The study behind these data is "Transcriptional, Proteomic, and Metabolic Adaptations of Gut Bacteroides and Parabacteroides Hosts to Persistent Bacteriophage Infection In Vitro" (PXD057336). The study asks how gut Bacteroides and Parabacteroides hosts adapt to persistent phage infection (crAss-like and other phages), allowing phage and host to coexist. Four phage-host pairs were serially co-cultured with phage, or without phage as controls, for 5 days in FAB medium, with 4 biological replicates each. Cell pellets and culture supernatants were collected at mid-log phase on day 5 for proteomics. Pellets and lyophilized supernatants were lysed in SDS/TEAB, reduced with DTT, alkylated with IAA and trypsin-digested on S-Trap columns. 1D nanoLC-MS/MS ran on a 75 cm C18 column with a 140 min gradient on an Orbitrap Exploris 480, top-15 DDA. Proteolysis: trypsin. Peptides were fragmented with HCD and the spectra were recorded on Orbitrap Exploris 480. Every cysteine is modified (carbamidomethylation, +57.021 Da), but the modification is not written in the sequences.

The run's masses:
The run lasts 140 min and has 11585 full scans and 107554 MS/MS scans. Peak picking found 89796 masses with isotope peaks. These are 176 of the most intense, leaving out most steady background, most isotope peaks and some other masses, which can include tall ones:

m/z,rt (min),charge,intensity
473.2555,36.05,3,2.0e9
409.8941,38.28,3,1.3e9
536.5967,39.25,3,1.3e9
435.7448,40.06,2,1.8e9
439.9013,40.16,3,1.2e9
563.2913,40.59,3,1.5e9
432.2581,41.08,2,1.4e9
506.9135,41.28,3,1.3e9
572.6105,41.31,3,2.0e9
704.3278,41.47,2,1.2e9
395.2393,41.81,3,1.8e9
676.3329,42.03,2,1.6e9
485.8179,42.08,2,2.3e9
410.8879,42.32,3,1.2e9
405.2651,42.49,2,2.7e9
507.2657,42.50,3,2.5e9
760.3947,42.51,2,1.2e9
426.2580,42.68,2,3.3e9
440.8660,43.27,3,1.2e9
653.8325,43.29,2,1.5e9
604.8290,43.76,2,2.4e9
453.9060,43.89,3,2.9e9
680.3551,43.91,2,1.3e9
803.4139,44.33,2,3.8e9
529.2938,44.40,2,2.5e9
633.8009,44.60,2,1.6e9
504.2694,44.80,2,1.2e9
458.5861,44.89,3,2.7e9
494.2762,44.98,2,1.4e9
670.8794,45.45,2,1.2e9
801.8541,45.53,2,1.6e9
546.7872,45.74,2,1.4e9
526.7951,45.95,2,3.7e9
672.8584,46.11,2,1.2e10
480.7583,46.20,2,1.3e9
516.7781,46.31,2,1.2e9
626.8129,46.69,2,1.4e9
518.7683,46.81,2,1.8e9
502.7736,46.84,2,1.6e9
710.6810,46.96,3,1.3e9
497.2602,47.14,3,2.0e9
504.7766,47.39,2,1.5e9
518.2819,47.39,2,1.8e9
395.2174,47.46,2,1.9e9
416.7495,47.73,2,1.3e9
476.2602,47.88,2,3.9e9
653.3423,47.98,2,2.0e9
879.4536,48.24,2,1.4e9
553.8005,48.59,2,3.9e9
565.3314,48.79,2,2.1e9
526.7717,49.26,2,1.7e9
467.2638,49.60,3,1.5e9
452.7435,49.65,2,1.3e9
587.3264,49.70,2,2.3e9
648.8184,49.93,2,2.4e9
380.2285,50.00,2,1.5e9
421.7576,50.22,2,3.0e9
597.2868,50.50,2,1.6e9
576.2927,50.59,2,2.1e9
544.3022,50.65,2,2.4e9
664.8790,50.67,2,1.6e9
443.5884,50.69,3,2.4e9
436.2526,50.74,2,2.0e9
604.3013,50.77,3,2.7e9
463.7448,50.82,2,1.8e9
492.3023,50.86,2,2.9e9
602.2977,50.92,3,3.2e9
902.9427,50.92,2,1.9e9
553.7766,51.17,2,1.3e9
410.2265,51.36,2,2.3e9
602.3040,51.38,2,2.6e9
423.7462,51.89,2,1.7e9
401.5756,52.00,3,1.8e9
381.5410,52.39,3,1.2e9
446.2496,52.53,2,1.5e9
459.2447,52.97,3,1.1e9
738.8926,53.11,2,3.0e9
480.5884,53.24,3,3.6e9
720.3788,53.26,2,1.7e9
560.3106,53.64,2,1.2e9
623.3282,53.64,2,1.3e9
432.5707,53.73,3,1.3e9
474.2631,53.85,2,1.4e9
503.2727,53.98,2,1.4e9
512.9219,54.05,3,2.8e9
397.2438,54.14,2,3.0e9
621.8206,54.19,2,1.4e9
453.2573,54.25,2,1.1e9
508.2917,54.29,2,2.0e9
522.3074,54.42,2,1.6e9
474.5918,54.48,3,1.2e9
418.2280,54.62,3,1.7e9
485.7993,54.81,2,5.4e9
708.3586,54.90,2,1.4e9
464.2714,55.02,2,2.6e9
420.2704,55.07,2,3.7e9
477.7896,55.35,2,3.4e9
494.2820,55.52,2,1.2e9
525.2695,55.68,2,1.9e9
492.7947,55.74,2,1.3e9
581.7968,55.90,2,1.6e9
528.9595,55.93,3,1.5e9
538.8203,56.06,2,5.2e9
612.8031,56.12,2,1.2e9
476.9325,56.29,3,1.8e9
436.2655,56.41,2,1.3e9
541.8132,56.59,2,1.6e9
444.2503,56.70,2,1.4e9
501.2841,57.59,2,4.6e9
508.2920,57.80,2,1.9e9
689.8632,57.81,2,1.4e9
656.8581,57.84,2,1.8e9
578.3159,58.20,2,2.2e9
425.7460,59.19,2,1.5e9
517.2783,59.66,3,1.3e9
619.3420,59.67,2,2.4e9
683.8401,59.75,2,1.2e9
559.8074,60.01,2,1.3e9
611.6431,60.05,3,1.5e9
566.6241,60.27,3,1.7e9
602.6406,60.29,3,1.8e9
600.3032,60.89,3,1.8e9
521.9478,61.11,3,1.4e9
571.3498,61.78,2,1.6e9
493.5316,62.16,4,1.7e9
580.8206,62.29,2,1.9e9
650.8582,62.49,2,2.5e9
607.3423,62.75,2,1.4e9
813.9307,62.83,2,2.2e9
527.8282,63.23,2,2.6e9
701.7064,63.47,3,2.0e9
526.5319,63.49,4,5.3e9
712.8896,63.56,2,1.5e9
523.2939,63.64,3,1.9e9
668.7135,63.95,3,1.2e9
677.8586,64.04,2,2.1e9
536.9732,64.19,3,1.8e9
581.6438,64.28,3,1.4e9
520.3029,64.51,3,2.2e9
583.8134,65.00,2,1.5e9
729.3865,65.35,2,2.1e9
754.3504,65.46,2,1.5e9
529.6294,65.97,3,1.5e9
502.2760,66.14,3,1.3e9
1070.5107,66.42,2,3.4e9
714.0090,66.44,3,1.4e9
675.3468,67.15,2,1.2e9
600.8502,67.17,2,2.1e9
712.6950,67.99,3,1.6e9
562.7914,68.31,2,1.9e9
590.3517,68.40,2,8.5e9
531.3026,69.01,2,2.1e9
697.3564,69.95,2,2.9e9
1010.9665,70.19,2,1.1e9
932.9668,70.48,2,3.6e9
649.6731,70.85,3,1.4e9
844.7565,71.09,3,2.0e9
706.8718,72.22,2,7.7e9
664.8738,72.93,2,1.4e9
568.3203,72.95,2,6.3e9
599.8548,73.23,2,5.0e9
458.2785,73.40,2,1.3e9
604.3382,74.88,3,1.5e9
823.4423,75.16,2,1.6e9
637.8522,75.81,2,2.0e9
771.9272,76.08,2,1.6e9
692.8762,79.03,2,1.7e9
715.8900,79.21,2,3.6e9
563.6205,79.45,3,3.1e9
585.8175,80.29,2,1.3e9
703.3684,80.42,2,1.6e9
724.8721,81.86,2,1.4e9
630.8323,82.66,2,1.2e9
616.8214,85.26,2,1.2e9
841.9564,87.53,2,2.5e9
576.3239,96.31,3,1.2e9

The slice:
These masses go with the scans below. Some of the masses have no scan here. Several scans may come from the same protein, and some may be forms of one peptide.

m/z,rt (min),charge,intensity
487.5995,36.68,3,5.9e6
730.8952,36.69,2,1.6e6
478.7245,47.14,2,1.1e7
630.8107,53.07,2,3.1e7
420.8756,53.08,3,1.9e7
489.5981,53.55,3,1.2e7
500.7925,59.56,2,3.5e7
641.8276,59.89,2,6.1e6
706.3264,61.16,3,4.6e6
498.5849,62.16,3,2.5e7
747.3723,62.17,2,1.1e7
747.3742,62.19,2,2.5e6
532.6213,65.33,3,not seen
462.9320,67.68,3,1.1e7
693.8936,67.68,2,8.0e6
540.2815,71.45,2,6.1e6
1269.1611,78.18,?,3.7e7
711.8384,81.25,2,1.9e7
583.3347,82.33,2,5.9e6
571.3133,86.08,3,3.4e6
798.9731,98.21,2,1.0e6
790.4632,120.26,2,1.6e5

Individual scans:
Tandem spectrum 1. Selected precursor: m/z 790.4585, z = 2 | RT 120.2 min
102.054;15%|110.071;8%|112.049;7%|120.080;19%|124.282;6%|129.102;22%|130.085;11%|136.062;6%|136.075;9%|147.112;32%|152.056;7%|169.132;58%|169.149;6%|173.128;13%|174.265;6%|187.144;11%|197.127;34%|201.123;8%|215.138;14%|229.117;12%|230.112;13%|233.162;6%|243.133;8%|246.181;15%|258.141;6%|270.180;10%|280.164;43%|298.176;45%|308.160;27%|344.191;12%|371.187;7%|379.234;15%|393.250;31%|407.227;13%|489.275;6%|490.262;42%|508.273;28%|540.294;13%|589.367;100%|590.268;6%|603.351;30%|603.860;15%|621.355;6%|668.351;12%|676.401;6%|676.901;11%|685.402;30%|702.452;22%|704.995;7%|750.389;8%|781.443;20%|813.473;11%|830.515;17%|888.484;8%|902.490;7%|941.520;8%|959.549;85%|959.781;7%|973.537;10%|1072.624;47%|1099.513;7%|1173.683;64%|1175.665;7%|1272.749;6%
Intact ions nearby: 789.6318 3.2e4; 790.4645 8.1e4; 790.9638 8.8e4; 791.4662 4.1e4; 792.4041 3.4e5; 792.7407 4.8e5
Leading candidate: [Gln->pyro-Glu]-QVPVTLEQIPVFVK - 0.99
From: DUF5110 domain-containing protein (DWX27_11945, A0AAQ0LM77, Bacteroides intestinalis)
Fragment assignments: 102.054: immonium E, 120.080: immonium F, 129.102: y1-H2O, 130.085: y1-NH3, 147.112: y1, 169.132: int. VP-CO, 173.128: int. VT-CO, 187.144: int. TL-CO, 197.127: int. VP, 201.123: int. VT, 215.138: int. TL, 243.133: int. LE, 246.181: y2, 280.164: a3, 298.176: int. PVT, 308.160: b3, 379.234: a4, 393.250: y3, 407.227: b4, 490.262: b5-H2O, 508.273: b5, 589.367: y5, 603.351: b6-H2O, 621.355: b6, 676.401: y12-H2O(2+), 676.901: y12-NH3(2+), 685.402: y12(2+), 702.452: y6, 750.389: b7, 781.443: parent-H2O(2+), 813.473: y7-NH3, 830.515: y7, 959.549: y8, 973.537: b9-H2O, 1072.624: y9, 1173.683: y10, 1272.749: y11

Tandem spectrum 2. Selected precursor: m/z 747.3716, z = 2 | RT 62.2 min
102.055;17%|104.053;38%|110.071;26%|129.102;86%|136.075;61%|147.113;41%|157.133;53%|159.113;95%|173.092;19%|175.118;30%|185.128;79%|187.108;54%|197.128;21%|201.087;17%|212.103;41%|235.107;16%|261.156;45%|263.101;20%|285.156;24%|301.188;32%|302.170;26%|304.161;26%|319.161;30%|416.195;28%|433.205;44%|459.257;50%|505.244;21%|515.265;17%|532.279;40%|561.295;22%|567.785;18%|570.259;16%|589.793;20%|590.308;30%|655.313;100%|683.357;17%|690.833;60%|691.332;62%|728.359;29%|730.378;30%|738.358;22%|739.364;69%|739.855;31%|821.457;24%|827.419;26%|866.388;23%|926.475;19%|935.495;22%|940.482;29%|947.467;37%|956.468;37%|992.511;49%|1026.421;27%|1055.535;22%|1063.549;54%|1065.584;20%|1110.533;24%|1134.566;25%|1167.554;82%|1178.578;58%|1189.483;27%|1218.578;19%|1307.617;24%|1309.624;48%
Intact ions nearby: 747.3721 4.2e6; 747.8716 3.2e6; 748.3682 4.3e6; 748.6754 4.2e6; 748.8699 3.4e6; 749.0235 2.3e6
Leading candidate: IAMDAGNFLKEER - 0.99
From: Inositol-1-monophosphatase (DWX27_18110, A0A3E4L2B4, Bacteroides intestinalis)
Fragment assignments: 102.055: immonium E, 104.053: immonium M, 157.133: a2, 175.118: y1, 185.128: b2, 304.161: y2, 433.205: y3, 532.279: y9(2+), 561.295: y4, 589.793: y10(2+), 655.313: y11(2+), 690.833: y12(2+), 691.332: y12(2+) 13C, 738.358: parent-H2O(2+), 821.457: y6, 935.495: y7, 992.511: y8, 1063.549: y9, 1178.578: y10, 1309.624: y11
Looks chimeric with: ATGVGYDELATVDGK [z=2] - 147.113: y1, 173.092: b2, 319.161: y3, 947.467: y9, 1110.533: y10, 1167.554: y11

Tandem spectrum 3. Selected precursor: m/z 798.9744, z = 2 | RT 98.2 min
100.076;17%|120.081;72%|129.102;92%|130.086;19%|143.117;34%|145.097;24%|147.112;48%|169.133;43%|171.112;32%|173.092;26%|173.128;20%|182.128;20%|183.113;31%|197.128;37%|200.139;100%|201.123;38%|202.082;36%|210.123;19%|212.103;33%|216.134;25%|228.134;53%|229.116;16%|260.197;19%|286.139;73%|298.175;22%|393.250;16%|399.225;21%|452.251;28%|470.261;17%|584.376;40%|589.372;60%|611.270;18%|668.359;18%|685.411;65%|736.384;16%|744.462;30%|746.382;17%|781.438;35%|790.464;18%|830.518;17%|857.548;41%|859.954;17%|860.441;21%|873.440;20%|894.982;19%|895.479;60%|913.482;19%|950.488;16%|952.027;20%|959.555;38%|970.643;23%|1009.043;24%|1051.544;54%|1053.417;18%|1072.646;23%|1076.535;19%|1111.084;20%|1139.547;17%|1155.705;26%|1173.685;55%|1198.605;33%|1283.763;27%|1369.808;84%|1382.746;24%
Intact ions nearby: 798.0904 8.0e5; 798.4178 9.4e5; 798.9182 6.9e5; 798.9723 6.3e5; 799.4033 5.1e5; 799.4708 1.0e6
Against scan 1, this peptide measures about 17.03 Da heavier. The peaks in common include that scan's y1, y3, y5, y7, y8, y9, y10 and y12(2+).
Leading candidate: QVPVTLEQIPVFVK - 0.99
From: DUF5110 domain-containing protein (DWX27_11945, A0AAQ0LM77, Bacteroides intestinalis)
Fragment assignments: 120.081: immonium F, 129.102: y1-H2O, 130.086: y1-NH3, 147.112: y1, 200.139: a2, 210.123: b2-H2O, 228.134: b2, 298.175: int. PVT, 393.250: y3, 589.372: y5, 668.359: int. PVTLEQ, 685.411: y12(2+), 790.464: parent-NH3(2+), 830.518: y7, 895.479: b8, 959.555: y8, 1072.646: y9, 1173.685: y10, 1369.808: y12
Looks chimeric with: SNLGANAILGVSLAVAK [z=2] - 202.082: b2, 744.462: y8, 857.548: y9, 1155.705: y12, 1283.763: y14

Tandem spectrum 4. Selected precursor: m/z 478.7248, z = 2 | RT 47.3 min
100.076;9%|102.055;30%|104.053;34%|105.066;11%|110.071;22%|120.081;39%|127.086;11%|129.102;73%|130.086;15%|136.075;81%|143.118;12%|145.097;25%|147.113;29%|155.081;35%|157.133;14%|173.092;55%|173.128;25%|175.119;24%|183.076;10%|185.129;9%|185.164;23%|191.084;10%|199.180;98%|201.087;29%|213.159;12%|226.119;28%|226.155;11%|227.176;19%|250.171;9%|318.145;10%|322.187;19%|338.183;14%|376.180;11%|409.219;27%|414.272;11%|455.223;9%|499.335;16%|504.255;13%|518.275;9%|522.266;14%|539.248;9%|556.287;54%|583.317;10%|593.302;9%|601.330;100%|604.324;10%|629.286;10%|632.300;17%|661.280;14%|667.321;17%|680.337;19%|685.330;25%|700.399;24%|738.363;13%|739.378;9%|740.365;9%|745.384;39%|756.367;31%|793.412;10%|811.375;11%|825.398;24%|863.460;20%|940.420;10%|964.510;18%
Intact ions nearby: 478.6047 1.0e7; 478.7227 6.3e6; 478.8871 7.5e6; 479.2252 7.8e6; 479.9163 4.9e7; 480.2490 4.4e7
Leading candidate: EAAEFAYR - 0.95
From: L-glyceraldehyde 3-phosphate reductase (DWX27_13705, A0A3E4KWL0, Bacteroides intestinalis)
Fragment assignments: 102.055: a1, 120.081: immonium F, 136.075: immonium Y, 173.092: a2, 175.119: y1, 183.076: b2-H2O, 201.087: b2, 338.183: y2, 409.219: y3, 556.287: y4, 667.321: y5-H2O, 685.330: y5, 738.363: y6-H2O, 756.367: y6
Looks chimeric with: LIATATYVPKNDK [z=3] - 147.113: y1, 227.176: b2, 376.180: y3, 601.330: y5, 700.399: y6, 863.460: y7, 964.510: y8

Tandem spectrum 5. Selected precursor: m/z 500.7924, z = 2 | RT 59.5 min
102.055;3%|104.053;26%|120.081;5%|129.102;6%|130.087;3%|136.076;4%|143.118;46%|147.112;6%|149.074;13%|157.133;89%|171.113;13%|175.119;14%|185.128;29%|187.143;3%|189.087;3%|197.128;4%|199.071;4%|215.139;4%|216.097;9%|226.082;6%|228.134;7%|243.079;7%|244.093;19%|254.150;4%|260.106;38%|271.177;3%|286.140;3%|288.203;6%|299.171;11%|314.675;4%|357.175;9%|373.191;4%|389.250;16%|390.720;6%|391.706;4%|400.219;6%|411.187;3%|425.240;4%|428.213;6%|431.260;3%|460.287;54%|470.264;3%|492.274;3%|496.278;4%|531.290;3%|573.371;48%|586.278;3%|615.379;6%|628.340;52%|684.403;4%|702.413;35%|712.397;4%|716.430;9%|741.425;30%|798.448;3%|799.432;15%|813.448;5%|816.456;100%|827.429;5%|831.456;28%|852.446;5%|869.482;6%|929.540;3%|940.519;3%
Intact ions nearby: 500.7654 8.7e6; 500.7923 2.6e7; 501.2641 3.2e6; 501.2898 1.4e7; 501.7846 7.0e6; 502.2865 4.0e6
Leading candidate: ALNELATLR - 0.99
From: L-glyceraldehyde 3-phosphate reductase (DWX27_13705, A0A3E4KWL0, Bacteroides intestinalis)
Fragment assignments: 102.055: immonium E, 157.133: a2, 175.119: y1, 185.128: b2, 187.143: int. TL-CO, 197.128: int. TL-H2O, 215.139: int. TL, 216.097: int. NE-CO, 226.082: int. NE-H2O, 228.134: int. LN, 244.093: int. NE, 271.177: a3, 288.203: y2, 299.171: b3, 357.175: int. LNE, 389.250: y3, 400.219: y7-NH3(2+), 411.187: b4-NH3, 428.213: b4, 460.287: y4, 492.274: parent-NH3(2+), 573.371: y5, 684.403: y6-H2O, 702.413: y6, 798.448: y7-H2O, 799.432: y7-NH3, 816.456: y7, 929.540: y8
Looks chimeric with: GIDTLANAVK [z=2] - 147.112: y1, 171.113: b2, 286.140: b3, 431.260: y4, 615.379: y6, 716.430: y7, 831.456: y8

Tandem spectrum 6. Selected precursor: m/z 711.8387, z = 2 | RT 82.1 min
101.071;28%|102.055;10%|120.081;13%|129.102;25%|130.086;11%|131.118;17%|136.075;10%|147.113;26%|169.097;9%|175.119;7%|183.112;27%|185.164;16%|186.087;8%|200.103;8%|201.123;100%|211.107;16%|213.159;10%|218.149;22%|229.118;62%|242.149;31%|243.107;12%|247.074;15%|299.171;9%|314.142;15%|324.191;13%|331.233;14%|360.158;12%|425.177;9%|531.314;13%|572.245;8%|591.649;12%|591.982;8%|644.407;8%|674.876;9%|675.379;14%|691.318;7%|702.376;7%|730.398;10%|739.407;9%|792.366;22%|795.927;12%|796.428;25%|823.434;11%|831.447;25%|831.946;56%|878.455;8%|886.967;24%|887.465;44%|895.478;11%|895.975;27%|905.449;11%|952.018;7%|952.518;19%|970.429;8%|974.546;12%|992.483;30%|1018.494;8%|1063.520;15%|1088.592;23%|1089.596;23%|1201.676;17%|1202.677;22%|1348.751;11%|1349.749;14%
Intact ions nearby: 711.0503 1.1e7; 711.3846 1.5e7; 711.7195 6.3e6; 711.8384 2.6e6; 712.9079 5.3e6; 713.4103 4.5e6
Leading candidate: MDLASLTEQVCR - 0.90
From: Inositol-1-monophosphatase (DWX27_18110, A0A3E4L2B4, Bacteroides intestinalis)
Fragment assignments: 101.071: immonium Q, 102.055: immonium E, 175.119: y1, 247.074: b2, 360.158: b3, 691.318: y5, 792.366: y6, 905.449: y7, 992.483: y8, 1063.520: y9

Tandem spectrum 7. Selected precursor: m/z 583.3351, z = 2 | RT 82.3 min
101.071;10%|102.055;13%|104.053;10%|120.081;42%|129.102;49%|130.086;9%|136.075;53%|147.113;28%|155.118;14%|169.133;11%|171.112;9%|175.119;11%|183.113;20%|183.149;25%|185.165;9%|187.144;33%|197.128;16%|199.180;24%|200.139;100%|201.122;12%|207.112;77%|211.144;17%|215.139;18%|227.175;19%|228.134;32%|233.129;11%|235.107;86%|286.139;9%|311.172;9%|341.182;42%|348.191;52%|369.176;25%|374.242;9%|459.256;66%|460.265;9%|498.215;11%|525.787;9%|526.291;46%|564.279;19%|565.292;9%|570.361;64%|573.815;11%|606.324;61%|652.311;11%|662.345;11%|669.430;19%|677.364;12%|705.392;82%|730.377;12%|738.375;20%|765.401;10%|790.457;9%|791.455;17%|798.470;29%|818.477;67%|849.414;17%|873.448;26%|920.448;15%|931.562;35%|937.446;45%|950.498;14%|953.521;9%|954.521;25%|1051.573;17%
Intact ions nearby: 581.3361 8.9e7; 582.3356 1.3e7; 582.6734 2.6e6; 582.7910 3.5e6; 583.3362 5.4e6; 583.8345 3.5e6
Leading candidate: AYLLVFPSGAK - 0.99
From: site-specific DNA-methyltransferase (adenine-specific) (DWX27_01970, A0A415NFI4, Bacteroides intestinalis)
Fragment assignments: 120.081: immonium F, 129.102: y1-H2O, 130.086: y1-NH3, 136.075: immonium Y, 147.113: y1, 200.139: y2-H2O, 201.122: y2-NH3, 207.112: a2, 235.107: b2, 348.191: b3, 459.256: y5, 606.324: y6, 705.392: y7, 818.477: y8, 931.562: y9

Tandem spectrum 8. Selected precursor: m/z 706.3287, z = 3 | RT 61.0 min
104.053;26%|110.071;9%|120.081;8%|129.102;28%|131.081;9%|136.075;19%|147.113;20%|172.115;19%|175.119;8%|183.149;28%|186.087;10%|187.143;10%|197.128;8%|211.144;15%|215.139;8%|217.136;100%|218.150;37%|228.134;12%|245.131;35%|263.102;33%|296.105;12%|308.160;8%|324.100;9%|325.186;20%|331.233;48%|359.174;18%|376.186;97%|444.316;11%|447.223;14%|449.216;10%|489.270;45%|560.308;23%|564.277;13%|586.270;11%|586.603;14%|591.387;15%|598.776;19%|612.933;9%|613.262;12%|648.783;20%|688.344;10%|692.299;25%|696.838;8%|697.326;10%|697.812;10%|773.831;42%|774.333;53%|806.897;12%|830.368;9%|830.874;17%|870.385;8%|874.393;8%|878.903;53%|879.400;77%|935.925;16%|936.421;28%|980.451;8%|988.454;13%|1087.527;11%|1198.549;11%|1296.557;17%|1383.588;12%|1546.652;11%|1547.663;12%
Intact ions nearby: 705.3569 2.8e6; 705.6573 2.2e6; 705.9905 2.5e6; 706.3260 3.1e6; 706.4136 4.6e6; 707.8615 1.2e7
Leading candidate: MINPIYSPDSNRYDNGMK isolated at M+2 - 0.90
From: L-glyceraldehyde 3-phosphate reductase (DWX27_13705, A0A3E4KWL0, Bacteroides intestinalis)
Fragment assignments: 104.053: immonium M, 129.102: y1-H2O, 136.075: immonium Y, 147.113: y1, 217.136: a2, 245.131: b2, 325.186: int. INP, 359.174: b3, 449.216: y4, 586.270: y15(3+), 586.603: y15(3+) 13C, 648.783: y11(2+), 692.299: y12(2+), 773.831: y13(2+), 774.333: y13(2+) 13C, 830.368: y14(2+), 830.874: y14(2+) 13C, 870.385: y15-NH3(2+), 878.903: y15(2+), 879.400: y15(2+) 13C, 935.925: y16(2+), 936.421: y16(2+) 13C, 1296.557: y11, 1383.588: y12, 1546.652: y13, 1547.663: y13 13C

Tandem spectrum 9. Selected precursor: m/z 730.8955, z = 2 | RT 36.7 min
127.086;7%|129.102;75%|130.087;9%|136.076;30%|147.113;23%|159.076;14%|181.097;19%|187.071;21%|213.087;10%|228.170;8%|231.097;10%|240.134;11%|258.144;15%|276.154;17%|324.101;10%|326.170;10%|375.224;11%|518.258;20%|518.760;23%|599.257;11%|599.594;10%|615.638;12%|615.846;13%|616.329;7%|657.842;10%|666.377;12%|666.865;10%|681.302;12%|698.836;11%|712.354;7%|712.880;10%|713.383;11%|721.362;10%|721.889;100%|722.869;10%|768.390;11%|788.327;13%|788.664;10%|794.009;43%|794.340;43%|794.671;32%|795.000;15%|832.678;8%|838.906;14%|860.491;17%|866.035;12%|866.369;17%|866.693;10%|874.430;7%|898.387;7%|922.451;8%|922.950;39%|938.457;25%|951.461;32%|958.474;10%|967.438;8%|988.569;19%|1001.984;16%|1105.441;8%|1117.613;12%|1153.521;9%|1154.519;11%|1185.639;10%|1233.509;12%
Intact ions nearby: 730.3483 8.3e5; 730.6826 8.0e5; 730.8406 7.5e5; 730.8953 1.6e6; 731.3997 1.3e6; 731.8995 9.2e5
Leading candidate: ETLEKEEVKVEK - 0.99
From: site-specific DNA-methyltransferase (adenine-specific) (DWX27_01970, A0A415NFI4, Bacteroides intestinalis)
Fragment assignments: 129.102: y1-H2O, 130.087: y1-NH3, 147.113: y1, 213.087: b2-H2O, 231.097: b2, 258.144: y2-H2O, 276.154: y2, 326.170: b3-H2O, 375.224: y3, 615.846: y10(2+), 657.842: b11(2+), 666.377: y11(2+), 712.354: b6-H2O, 721.889: parent-H2O(2+), 958.474: b8, 988.569: y8, 1117.613: y9, 1185.639: b10

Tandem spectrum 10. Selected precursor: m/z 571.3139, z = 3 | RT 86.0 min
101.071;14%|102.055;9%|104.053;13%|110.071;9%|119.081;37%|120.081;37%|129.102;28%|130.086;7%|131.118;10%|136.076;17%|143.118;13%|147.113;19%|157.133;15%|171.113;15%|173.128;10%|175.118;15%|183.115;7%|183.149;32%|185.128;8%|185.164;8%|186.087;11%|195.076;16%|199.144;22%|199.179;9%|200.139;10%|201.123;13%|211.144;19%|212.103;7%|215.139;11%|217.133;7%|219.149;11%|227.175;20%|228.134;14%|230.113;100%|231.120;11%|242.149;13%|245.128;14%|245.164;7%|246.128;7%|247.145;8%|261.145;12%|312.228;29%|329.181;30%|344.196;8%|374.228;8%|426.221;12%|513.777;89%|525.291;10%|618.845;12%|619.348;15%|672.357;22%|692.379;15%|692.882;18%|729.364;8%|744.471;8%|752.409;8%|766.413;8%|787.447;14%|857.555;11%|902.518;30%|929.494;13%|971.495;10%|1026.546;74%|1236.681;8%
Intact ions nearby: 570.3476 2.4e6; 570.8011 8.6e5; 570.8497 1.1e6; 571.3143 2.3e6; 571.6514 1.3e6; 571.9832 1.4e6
Leading candidate: TQVFPLPGSIFVHNR - 0.99
From: Deoxyguanosinetriphosphate triphosphohydrolase (DWX27_02405, A0A3E4IQQ5, Bacteroides intestinalis)
Fragment assignments: 101.071: immonium Q, 110.071: immonium H, 120.081: immonium F, 173.128: int. SI-CO, 175.118: y1, 183.149: int. PL-CO, 200.139: int. QV-CO, 201.123: int. SI, 211.144: int. PL, 212.103: b2-H2O, 217.133: int. FP-CO, 219.149: int. VF-CO, 228.134: int. QV, 230.113: b2, 245.128: int. FP, 247.145: int. VF, 329.181: b3, 344.196: int. VFP, 426.221: y3, 513.777: y9(2+), 525.291: y4, 618.845: y11(2+), 619.348: y11(2+) 13C, 672.357: y5, 692.379: y12(2+), 692.882: y12(2+) 13C, 766.413: b7-NH3, 929.494: y8, 1026.546: y9, 1236.681: y11

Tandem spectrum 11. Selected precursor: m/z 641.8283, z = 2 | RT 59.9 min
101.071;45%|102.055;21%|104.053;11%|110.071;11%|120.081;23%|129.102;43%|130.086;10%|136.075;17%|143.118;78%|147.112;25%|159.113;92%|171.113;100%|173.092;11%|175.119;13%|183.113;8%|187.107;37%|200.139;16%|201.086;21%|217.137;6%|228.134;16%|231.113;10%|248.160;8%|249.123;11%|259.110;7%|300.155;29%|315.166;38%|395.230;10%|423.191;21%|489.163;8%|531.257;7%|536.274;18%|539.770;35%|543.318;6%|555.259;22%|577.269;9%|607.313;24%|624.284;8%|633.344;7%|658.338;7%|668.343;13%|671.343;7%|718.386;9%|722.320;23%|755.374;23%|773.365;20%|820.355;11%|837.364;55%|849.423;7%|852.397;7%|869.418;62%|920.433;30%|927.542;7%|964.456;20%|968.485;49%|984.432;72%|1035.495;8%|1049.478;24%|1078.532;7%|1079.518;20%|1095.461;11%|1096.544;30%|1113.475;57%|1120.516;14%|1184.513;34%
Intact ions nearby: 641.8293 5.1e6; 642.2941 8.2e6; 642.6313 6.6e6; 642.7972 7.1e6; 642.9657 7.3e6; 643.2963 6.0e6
Leading candidate: SVQVNSLCFTK - 0.99
From: site-specific DNA-methyltransferase (adenine-specific) (DWX27_01970, A0A415NFI4, Bacteroides intestinalis)
Fragment assignments: 101.071: immonium Q, 120.081: immonium F, 129.102: y1-H2O, 130.086: y1-NH3, 147.112: y1, 159.113: a2, 187.107: b2, 248.160: y2, 315.166: b3, 395.230: y3, 539.770: y9-H2O(2+), 555.259: y4, 668.343: y5, 755.374: y6, 852.397: y7-NH3, 869.418: y7, 968.485: y8, 1035.495: b9, 1078.532: y9-H2O, 1079.518: y9-NH3, 1096.544: y9
Looks chimeric with: VAEFDDALM[Oxidation]EK [z=2] - 171.113: b2, 300.155: b3, 423.191: y3, 536.274: y4, 607.313: y5, 837.364: y7, 984.432: y8, 1113.475: y9, 1184.513: y10

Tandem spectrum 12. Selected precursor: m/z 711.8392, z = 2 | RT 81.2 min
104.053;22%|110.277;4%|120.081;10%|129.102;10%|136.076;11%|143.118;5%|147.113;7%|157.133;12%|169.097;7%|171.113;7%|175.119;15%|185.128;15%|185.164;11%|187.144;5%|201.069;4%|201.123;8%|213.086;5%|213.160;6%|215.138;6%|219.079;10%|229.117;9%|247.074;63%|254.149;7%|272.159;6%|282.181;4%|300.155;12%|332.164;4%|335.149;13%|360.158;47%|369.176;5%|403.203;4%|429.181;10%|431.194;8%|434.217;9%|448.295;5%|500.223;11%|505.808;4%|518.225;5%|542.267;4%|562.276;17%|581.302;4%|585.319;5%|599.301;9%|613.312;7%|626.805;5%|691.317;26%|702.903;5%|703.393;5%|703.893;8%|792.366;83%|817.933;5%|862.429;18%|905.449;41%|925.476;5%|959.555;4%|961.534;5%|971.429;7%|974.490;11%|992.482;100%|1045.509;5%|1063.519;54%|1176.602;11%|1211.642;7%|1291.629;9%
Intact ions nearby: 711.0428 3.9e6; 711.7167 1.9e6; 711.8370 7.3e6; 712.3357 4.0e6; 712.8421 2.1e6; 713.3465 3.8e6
The same precursor as scan 6. Recurring here: that scan's b2, b3, y1, y5, y6, y7, y8 and y9.
Leading candidate: MDLASLTEQVCR - 0.99
From: Inositol-1-monophosphatase (DWX27_18110, A0A3E4L2B4, Bacteroides intestinalis)
Fragment assignments: 104.053: immonium M, 157.133: int. LA-CO, 175.119: y1, 185.128: int. LA, 187.144: int. LT-CO, 201.123: int. SL, 215.138: int. LT, 219.079: a2, 229.117: int. DL, 247.074: b2, 254.149: int. LAS-H2O, 272.159: int. LAS, 300.155: int. DLA, 332.164: a3, 335.149: y2, 360.158: b3, 403.203: a4, 431.194: b4, 434.217: y3, 518.225: b5, 562.276: y4, 691.317: y5, 792.366: y6, 905.449: y7, 992.482: y8, 1045.509: y9-H2O, 1063.519: y9, 1176.602: y10, 1291.629: y11

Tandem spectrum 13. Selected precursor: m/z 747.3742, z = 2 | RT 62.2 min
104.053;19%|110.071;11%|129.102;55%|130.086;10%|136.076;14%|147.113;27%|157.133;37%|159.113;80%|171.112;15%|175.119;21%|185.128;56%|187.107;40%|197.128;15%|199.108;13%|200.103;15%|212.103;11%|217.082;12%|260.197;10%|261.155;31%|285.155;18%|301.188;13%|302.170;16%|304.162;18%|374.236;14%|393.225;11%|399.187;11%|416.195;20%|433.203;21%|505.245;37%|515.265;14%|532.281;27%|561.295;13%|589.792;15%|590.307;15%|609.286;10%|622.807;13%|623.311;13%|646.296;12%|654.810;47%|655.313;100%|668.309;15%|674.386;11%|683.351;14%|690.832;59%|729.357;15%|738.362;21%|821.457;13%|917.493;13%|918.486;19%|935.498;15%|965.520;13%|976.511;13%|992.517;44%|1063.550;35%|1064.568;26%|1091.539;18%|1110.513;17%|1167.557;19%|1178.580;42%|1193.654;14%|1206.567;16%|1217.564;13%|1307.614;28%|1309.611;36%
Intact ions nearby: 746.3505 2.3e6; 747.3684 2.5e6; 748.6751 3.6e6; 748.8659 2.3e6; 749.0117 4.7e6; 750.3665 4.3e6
Same precursor as scan 2 and at about the same time. The peaks in common include that scan's y8, y9, y9(2+), y10, y10(2+), y11, y11(2+) and y12(2+).
Leading candidate: IAMDAGNFLKEER - 0.99
From: Inositol-1-monophosphatase (DWX27_18110, A0A3E4L2B4, Bacteroides intestinalis)
Fragment assignments: 104.053: immonium M, 157.133: a2, 175.119: y1, 185.128: b2, 304.162: y2, 433.203: y3, 532.281: y9(2+), 561.295: y4, 589.792: y10(2+), 655.313: y11(2+), 674.386: y5, 690.832: y12(2+), 738.362: parent-H2O(2+), 821.457: y6, 917.493: y7-H2O, 935.498: y7, 992.517: y8, 1063.550: y9, 1178.580: y10, 1309.611: y11
Looks chimeric with: SVTDDNDLM[Oxidation]IINK [z=2] - 147.113: y1, 187.107: b2, 261.155: y2, 374.236: y3, 976.511: y8, 1091.539: y9, 1206.567: y10, 1307.614: y11

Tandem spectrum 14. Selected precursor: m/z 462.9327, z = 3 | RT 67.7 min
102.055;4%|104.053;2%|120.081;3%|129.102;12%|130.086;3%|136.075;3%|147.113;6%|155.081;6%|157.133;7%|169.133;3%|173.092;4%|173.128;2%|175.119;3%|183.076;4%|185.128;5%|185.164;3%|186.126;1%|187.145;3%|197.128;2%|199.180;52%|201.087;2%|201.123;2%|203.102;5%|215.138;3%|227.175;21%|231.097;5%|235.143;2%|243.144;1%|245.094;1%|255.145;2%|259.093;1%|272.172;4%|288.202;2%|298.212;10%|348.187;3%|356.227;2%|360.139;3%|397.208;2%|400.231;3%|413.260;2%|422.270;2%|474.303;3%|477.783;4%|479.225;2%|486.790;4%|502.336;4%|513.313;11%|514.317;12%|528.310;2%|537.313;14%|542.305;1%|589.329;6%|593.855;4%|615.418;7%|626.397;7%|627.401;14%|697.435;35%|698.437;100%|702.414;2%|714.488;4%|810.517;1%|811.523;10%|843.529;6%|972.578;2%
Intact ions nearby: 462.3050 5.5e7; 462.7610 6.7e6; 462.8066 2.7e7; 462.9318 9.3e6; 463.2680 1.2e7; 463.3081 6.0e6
Leading candidate: EALTEEVLNKIK - 0.99
From: L-glyceraldehyde 3-phosphate reductase (DWX27_13705, A0A3E4KWL0, Bacteroides intestinalis)
Fragment assignments: 102.055: a1, 129.102: y1-H2O, 130.086: y1-NH3, 147.113: y1, 173.092: a2, 183.076: b2-H2O, 201.087: b2, 397.208: b4-H2O, 413.260: y7-H2O(2+), 422.270: y7(2+), 477.783: y8-H2O(2+), 486.790: y8(2+), 502.336: y4, 528.310: y9-H2O(2+), 537.313: y9(2+), 593.855: y10(2+), 615.418: y5, 714.488: y6, 843.529: y7, 972.578: y8
Looks chimeric with: IIAILQPR [z=2] - 175.119: y1, 227.175: b2, 272.172: y2, 298.212: b3, 400.231: y3, 513.313: y4, 626.397: y5, 697.435: y6, 810.517: y7

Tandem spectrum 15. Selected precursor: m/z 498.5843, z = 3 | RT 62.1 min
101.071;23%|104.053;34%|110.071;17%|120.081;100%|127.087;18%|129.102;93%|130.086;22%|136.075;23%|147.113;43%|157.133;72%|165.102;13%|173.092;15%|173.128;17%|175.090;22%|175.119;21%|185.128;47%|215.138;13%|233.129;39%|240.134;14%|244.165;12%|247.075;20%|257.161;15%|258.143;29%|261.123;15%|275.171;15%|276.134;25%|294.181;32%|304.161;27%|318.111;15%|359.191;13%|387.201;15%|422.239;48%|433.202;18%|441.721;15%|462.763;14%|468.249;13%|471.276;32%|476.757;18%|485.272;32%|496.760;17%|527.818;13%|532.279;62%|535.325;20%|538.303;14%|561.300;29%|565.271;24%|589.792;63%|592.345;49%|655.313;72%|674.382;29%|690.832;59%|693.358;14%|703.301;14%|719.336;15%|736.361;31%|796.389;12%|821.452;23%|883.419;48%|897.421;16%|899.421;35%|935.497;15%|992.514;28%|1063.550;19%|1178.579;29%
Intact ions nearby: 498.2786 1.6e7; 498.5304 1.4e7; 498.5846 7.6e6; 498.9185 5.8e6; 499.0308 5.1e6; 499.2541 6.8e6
Same neutral mass as scan 2, in a different charge state and at about the same time. Recurring here: scan 2's y7, y8, y9, y9(2+), y10, y10(2+), y11(2+) and y12(2+).
Leading candidate: IAMDAGNFLKEER - 0.99
From: Inositol-1-monophosphatase (DWX27_18110, A0A3E4L2B4, Bacteroides intestinalis)
Fragment assignments: 104.053: immonium M, 120.081: immonium F, 157.133: a2, 175.119: y1, 185.128: b2, 240.134: int. KE-H2O, 247.075: int. MD, 258.143: int. KE, 304.161: y2, 318.111: int. AMD, 433.202: y3, 468.249: y7(2+), 496.760: y8(2+), 532.279: y9(2+), 561.300: y4, 589.792: y10(2+), 655.313: y11(2+), 674.382: y5, 690.832: y12(2+), 821.452: y6, 935.497: y7, 992.514: y8, 1063.550: y9, 1178.579: y10

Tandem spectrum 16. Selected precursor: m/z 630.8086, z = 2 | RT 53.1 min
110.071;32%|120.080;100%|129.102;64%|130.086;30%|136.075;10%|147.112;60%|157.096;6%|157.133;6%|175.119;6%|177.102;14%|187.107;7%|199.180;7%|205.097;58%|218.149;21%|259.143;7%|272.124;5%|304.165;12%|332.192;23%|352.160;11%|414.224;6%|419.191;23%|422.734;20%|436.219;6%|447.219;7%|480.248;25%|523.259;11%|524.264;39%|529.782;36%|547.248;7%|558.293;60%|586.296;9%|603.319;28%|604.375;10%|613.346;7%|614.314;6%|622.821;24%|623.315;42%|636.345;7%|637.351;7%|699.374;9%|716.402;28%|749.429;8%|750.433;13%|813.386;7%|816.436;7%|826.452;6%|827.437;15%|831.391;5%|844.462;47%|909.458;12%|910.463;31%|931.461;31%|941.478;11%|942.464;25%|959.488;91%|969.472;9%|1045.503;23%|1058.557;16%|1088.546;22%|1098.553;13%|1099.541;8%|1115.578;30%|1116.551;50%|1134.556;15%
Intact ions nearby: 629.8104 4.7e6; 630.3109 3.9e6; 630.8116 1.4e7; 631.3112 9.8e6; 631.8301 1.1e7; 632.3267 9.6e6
Leading candidate: DVHCLLYQGR - 0.90
From: L-glyceraldehyde 3-phosphate reductase (DWX27_13705, A0A3E4KWL0, Bacteroides intestinalis)
Fragment assignments: 110.071: immonium H, 136.075: immonium Y, 175.119: y1, 187.107: a2, 352.160: b3, 523.259: y4, 636.345: y5, 749.429: y6, 909.458: y7

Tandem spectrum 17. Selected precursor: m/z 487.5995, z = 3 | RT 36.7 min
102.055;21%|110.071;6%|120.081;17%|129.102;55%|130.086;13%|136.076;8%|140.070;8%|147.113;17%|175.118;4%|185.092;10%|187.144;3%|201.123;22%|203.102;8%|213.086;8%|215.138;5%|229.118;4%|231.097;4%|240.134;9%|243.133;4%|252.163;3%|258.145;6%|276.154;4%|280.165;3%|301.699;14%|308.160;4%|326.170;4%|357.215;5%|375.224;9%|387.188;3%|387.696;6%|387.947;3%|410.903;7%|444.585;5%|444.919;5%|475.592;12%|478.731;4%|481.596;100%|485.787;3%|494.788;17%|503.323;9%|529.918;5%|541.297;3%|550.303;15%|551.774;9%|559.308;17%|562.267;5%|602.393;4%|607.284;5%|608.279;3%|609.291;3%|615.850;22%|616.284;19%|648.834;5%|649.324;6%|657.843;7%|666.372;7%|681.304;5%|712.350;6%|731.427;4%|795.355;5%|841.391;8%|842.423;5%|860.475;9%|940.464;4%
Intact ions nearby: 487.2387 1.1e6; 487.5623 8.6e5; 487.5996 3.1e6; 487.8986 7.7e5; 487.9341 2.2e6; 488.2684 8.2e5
The same neutral mass as scan 9, in a different charge state and at about the same time. The peaks in common include that scan's b2, b11(2+), y1, y2, y3, y10(2+) and y11(2+).
Leading candidate: ETLEKEEVKVEK - 0.99
From: site-specific DNA-methyltransferase (adenine-specific) (DWX27_01970, A0A415NFI4, Bacteroides intestinalis)
Fragment assignments: 102.055: a1, 129.102: y1-H2O, 130.086: y1-NH3, 147.113: y1, 187.144: int. TL-CO, 201.123: int. EV-CO, 203.102: a2, 213.086: b2-H2O, 215.138: int. TL, 229.118: int. EV, 231.097: b2, 243.133: int. LE, 252.163: y4(2+), 258.145: y2-H2O, 276.154: y2, 301.699: y5(2+), 326.170: b3-H2O, 357.215: y3-H2O, 375.224: y3, 387.188: int. EKE, 410.903: y10(3+), 444.585: y11(3+), 444.919: y11(3+) 13C, 481.596: parent-H2O(3+), 485.787: y8-H2O(2+), 494.788: y8(2+), 503.323: y4, 550.303: y9-H2O(2+), 559.308: y9(2+), 602.393: y5, 615.850: y10(2+), 648.834: b11-H2O(2+), 649.324: b11-NH3(2+), 657.843: b11(2+), 666.372: y11(2+), 712.350: b6-H2O, 731.427: y6, 841.391: b7-H2O, 860.475: y7, 940.464: b8-H2O

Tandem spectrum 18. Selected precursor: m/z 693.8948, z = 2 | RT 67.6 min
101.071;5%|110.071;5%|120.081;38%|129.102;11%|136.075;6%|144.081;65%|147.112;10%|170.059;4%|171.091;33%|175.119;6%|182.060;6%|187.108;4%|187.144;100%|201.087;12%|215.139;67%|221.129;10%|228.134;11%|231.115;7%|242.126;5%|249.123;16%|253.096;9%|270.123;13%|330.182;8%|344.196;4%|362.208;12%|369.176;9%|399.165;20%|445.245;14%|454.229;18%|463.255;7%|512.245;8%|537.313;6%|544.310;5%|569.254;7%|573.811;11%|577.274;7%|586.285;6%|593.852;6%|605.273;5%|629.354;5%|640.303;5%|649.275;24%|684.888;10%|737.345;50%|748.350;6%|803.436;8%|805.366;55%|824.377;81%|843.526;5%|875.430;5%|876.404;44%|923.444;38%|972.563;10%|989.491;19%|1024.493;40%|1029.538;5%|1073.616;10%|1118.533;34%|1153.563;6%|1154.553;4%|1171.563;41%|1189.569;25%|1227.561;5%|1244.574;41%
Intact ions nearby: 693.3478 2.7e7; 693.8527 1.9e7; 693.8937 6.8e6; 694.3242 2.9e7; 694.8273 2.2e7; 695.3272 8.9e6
Same neutral mass as scan 14, in a different charge state and at about the same time. Shared peaks include that scan's b2, y1, y7, y8, y9(2+) and y10(2+).
Leading candidate: EALTEEVLNKIK - 0.90
From: L-glyceraldehyde 3-phosphate reductase (DWX27_13705, A0A3E4KWL0, Bacteroides intestinalis)
Fragment assignments: 129.102: y1-H2O, 147.112: y1, 201.087: b2, 537.313: y9(2+), 593.852: y10(2+), 684.888: parent-H2O(2+), 843.526: y7, 972.563: y8, 1073.616: y9
Looks chimeric with: TLFTVSPADGSYK [z=2] - 215.139: b2, 362.208: b3, 454.229: y4, 463.255: b4, 569.254: y5, 737.345: y7, 824.377: y8, 923.444: y9, 989.491: b10, 1024.493: y10, 1171.563: y11

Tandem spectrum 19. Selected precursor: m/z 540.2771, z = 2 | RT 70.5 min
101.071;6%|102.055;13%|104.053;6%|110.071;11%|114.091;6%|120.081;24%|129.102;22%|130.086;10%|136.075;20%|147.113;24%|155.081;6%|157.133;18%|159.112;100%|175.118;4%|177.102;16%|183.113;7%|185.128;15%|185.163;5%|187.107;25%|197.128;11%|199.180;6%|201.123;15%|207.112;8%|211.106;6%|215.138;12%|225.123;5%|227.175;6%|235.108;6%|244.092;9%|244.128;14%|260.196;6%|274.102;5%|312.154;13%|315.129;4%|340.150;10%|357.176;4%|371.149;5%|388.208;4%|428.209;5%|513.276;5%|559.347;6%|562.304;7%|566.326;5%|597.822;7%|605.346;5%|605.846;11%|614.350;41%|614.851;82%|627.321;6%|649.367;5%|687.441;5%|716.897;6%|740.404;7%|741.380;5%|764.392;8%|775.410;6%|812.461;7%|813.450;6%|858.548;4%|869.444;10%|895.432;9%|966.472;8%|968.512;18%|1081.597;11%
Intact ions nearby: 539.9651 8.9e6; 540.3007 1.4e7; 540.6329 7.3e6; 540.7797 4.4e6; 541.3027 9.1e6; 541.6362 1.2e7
Against scan 2, the neutral mass is about 414.19 Da lighter. Shared peaks include scan 2's b2. Shifted by that mass: that scan's y9 to 649.367 (y6 here), y10 to 764.392 (y7 here), y11 to 895.432 (y8 here).
Leading candidate: IAMDAGNFLK - 0.90
From: Inositol-1-monophosphatase (DWX27_18110, A0A3E4L2B4, Bacteroides intestinalis)
Fragment assignments: 104.053: immonium M, 120.081: immonium F, 129.102: y1-H2O, 130.086: y1-NH3, 147.113: y1, 157.133: a2, 185.128: b2, 260.196: y2, 649.367: y6, 764.392: y7, 895.432: y8, 966.472: y9

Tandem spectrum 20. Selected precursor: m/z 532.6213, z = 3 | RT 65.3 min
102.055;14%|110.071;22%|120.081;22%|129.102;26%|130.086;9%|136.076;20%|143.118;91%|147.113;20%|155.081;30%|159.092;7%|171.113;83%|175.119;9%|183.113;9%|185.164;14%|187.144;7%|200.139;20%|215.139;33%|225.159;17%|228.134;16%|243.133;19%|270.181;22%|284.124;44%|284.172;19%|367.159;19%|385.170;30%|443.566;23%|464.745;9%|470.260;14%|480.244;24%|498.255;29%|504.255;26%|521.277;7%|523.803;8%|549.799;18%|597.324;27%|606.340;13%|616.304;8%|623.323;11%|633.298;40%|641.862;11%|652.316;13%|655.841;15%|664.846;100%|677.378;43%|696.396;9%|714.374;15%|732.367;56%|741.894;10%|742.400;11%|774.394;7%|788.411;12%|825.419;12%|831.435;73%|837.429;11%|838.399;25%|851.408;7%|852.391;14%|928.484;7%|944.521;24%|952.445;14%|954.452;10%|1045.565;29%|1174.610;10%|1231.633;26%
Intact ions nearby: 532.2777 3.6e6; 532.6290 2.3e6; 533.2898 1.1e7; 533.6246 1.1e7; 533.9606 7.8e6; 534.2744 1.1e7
Leading candidate: not identified

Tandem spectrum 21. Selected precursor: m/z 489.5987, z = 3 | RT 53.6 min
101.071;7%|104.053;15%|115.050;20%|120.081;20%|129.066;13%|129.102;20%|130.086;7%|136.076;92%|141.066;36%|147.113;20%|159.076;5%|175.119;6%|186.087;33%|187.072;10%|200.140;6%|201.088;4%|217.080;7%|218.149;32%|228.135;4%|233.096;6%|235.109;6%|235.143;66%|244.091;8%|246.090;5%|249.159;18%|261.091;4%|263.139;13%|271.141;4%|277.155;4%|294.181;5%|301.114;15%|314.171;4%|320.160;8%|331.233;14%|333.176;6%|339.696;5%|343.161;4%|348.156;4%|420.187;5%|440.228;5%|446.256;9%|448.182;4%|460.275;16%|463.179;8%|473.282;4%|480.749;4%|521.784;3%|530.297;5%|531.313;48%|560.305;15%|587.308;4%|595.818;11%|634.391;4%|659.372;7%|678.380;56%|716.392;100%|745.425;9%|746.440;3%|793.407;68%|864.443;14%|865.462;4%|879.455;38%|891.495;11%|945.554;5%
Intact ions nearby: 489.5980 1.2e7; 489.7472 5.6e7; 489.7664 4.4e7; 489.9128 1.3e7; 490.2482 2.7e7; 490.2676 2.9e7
Leading candidate: YLMNSLNQSLKR - 0.90
From: L-glyceraldehyde 3-phosphate reductase (DWX27_13705, A0A3E4KWL0, Bacteroides intestinalis)
Fragment assignments: 101.071: immonium Q, 104.053: immonium M, 136.076: immonium Y, 175.119: y1, 200.140: y3-NH3(2+), 249.159: a2, 277.155: b2, 473.282: y8(2+), 521.784: y9-NH3(2+), 530.297: y9(2+), 587.308: y10-NH3(2+), 595.818: y10(2+), 745.425: y6, 945.554: y8
Looks chimeric with: GGADFAEIAK [z=2] - 115.050: b2, 147.113: y1, 186.087: b3, 218.149: y2, 301.114: b4, 331.233: y3, 448.182: b5, 460.275: y4, 531.313: y5, 678.380: y6, 793.407: y7, 864.443: y8

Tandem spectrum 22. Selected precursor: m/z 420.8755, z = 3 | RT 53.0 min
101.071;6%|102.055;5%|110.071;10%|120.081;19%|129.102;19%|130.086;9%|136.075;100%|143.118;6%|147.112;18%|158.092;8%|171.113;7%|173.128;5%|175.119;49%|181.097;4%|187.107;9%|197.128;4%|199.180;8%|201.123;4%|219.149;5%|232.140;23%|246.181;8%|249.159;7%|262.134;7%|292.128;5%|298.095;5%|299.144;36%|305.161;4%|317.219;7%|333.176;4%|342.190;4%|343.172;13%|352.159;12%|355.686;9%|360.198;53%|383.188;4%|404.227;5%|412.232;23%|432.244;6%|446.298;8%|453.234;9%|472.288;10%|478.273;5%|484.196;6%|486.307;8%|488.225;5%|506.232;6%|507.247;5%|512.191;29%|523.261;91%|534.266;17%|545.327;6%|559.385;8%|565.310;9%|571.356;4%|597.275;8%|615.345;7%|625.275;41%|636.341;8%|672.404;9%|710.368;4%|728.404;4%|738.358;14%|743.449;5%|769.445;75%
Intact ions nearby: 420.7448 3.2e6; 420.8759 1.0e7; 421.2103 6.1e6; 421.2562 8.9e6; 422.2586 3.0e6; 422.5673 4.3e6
The same neutral mass as scan 16, in a different charge state and at about the same time. The peaks in common include scan 16's b3, y1, y4 and y5.
Leading candidate: DVHCLLYQGR - 0.99
From: L-glyceraldehyde 3-phosphate reductase (DWX27_13705, A0A3E4KWL0, Bacteroides intestinalis)
Fragment assignments: 101.071: immonium Q, 110.071: immonium H, 136.075: immonium Y, 158.092: y1-NH3, 175.119: y1, 187.107: a2, 232.140: y2, 262.134: y4(2+), 292.128: int. YQ, 298.095: int. HC, 342.190: y3-H2O, 343.172: y3-NH3, 352.159: b3, 360.198: y3, 484.196: a4, 506.232: y4-NH3, 512.191: b4, 523.261: y4, 625.275: b5, 636.341: y5, 710.368: a6, 738.358: b6

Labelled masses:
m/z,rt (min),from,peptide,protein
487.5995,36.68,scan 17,ETLEKEEVKVEK,site-specific DNA-methyltransferase (adenine-specific) (A0A415NFI4)
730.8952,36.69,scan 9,ETLEKEEVKVEK,site-specific DNA-methyltransferase (adenine-specific) (A0A415NFI4)
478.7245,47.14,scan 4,EAAEFAYR,L-glyceraldehyde 3-phosphate reductase (A0A3E4KWL0)
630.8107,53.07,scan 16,DVHCLLYQGR,L-glyceraldehyde 3-phosphate reductase (A0A3E4KWL0)
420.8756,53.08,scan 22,DVHCLLYQGR,L-glyceraldehyde 3-phosphate reductase (A0A3E4KWL0)
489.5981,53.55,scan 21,YLMNSLNQSLKR,L-glyceraldehyde 3-phosphate reductase (A0A3E4KWL0)
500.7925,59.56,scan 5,ALNELATLR,L-glyceraldehyde 3-phosphate reductase (A0A3E4KWL0)
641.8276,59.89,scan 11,SVQVNSLCFTK,site-specific DNA-methyltransferase (adenine-specific) (A0A415NFI4)
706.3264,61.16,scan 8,MINPIYSPDSNRYDNGMK isolated at M+2,L-glyceraldehyde 3-phosphate reductase (A0A3E4KWL0)
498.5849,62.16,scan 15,IAMDAGNFLKEER,Inositol-1-monophosphatase (A0A3E4L2B4)
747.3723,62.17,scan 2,IAMDAGNFLKEER,Inositol-1-monophosphatase (A0A3E4L2B4)
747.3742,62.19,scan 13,IAMDAGNFLKEER,Inositol-1-monophosphatase (A0A3E4L2B4)
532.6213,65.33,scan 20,unknown,-
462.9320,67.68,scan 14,EALTEEVLNKIK,L-glyceraldehyde 3-phosphate reductase (A0A3E4KWL0)
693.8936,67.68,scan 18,EALTEEVLNKIK,L-glyceraldehyde 3-phosphate reductase (A0A3E4KWL0)
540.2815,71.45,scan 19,IAMDAGNFLK,Inositol-1-monophosphatase (A0A3E4L2B4)
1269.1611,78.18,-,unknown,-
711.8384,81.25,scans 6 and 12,MDLASLTEQVCR,Inositol-1-monophosphatase (A0A3E4L2B4)
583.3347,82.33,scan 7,AYLLVFPSGAK,site-specific DNA-methyltransferase (adenine-specific) (A0A415NFI4)
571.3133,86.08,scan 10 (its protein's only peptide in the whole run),TQVFPLPGSIFVHNR,Deoxyguanosinetriphosphate triphosphohydrolase (A0A3E4IQQ5) (rests on one peptide)
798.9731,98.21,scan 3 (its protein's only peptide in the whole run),QVPVTLEQIPVFVK,DUF5110 domain-containing protein (A0AAQ0LM77) (rests on one peptide)
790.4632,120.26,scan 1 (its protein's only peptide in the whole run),[Gln->pyro-Glu]-QVPVTLEQIPVFVK,DUF5110 domain-containing protein (A0AAQ0LM77) (rests on one peptide)

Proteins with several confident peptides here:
- Scans 2, 6, 12, 13, 15 and 19: 3 peptides of Inositol-1-monophosphatase (DWX27_18110, A0A3E4L2B4, Bacteroides intestinalis). These scans cover residues 1-25 of its 266 residues.
- Scans 4, 5, 8, 14, 16, 18, 21 and 22: 6 peptides of L-glyceraldehyde 3-phosphate reductase (DWX27_13705, A0A3E4KWL0, Bacteroides intestinalis). These scans cover residues 1-18, 119-130, 177-184, 190-199 and 257-277 of its 335 residues.
- Scans 7, 9, 11 and 17: 3 peptides of site-specific DNA-methyltransferase (adenine-specific) (DWX27_01970, A0A415NFI4, Bacteroides intestinalis). These scans cover residues 317-327, 340-350 and 532-543 of its 703 residues.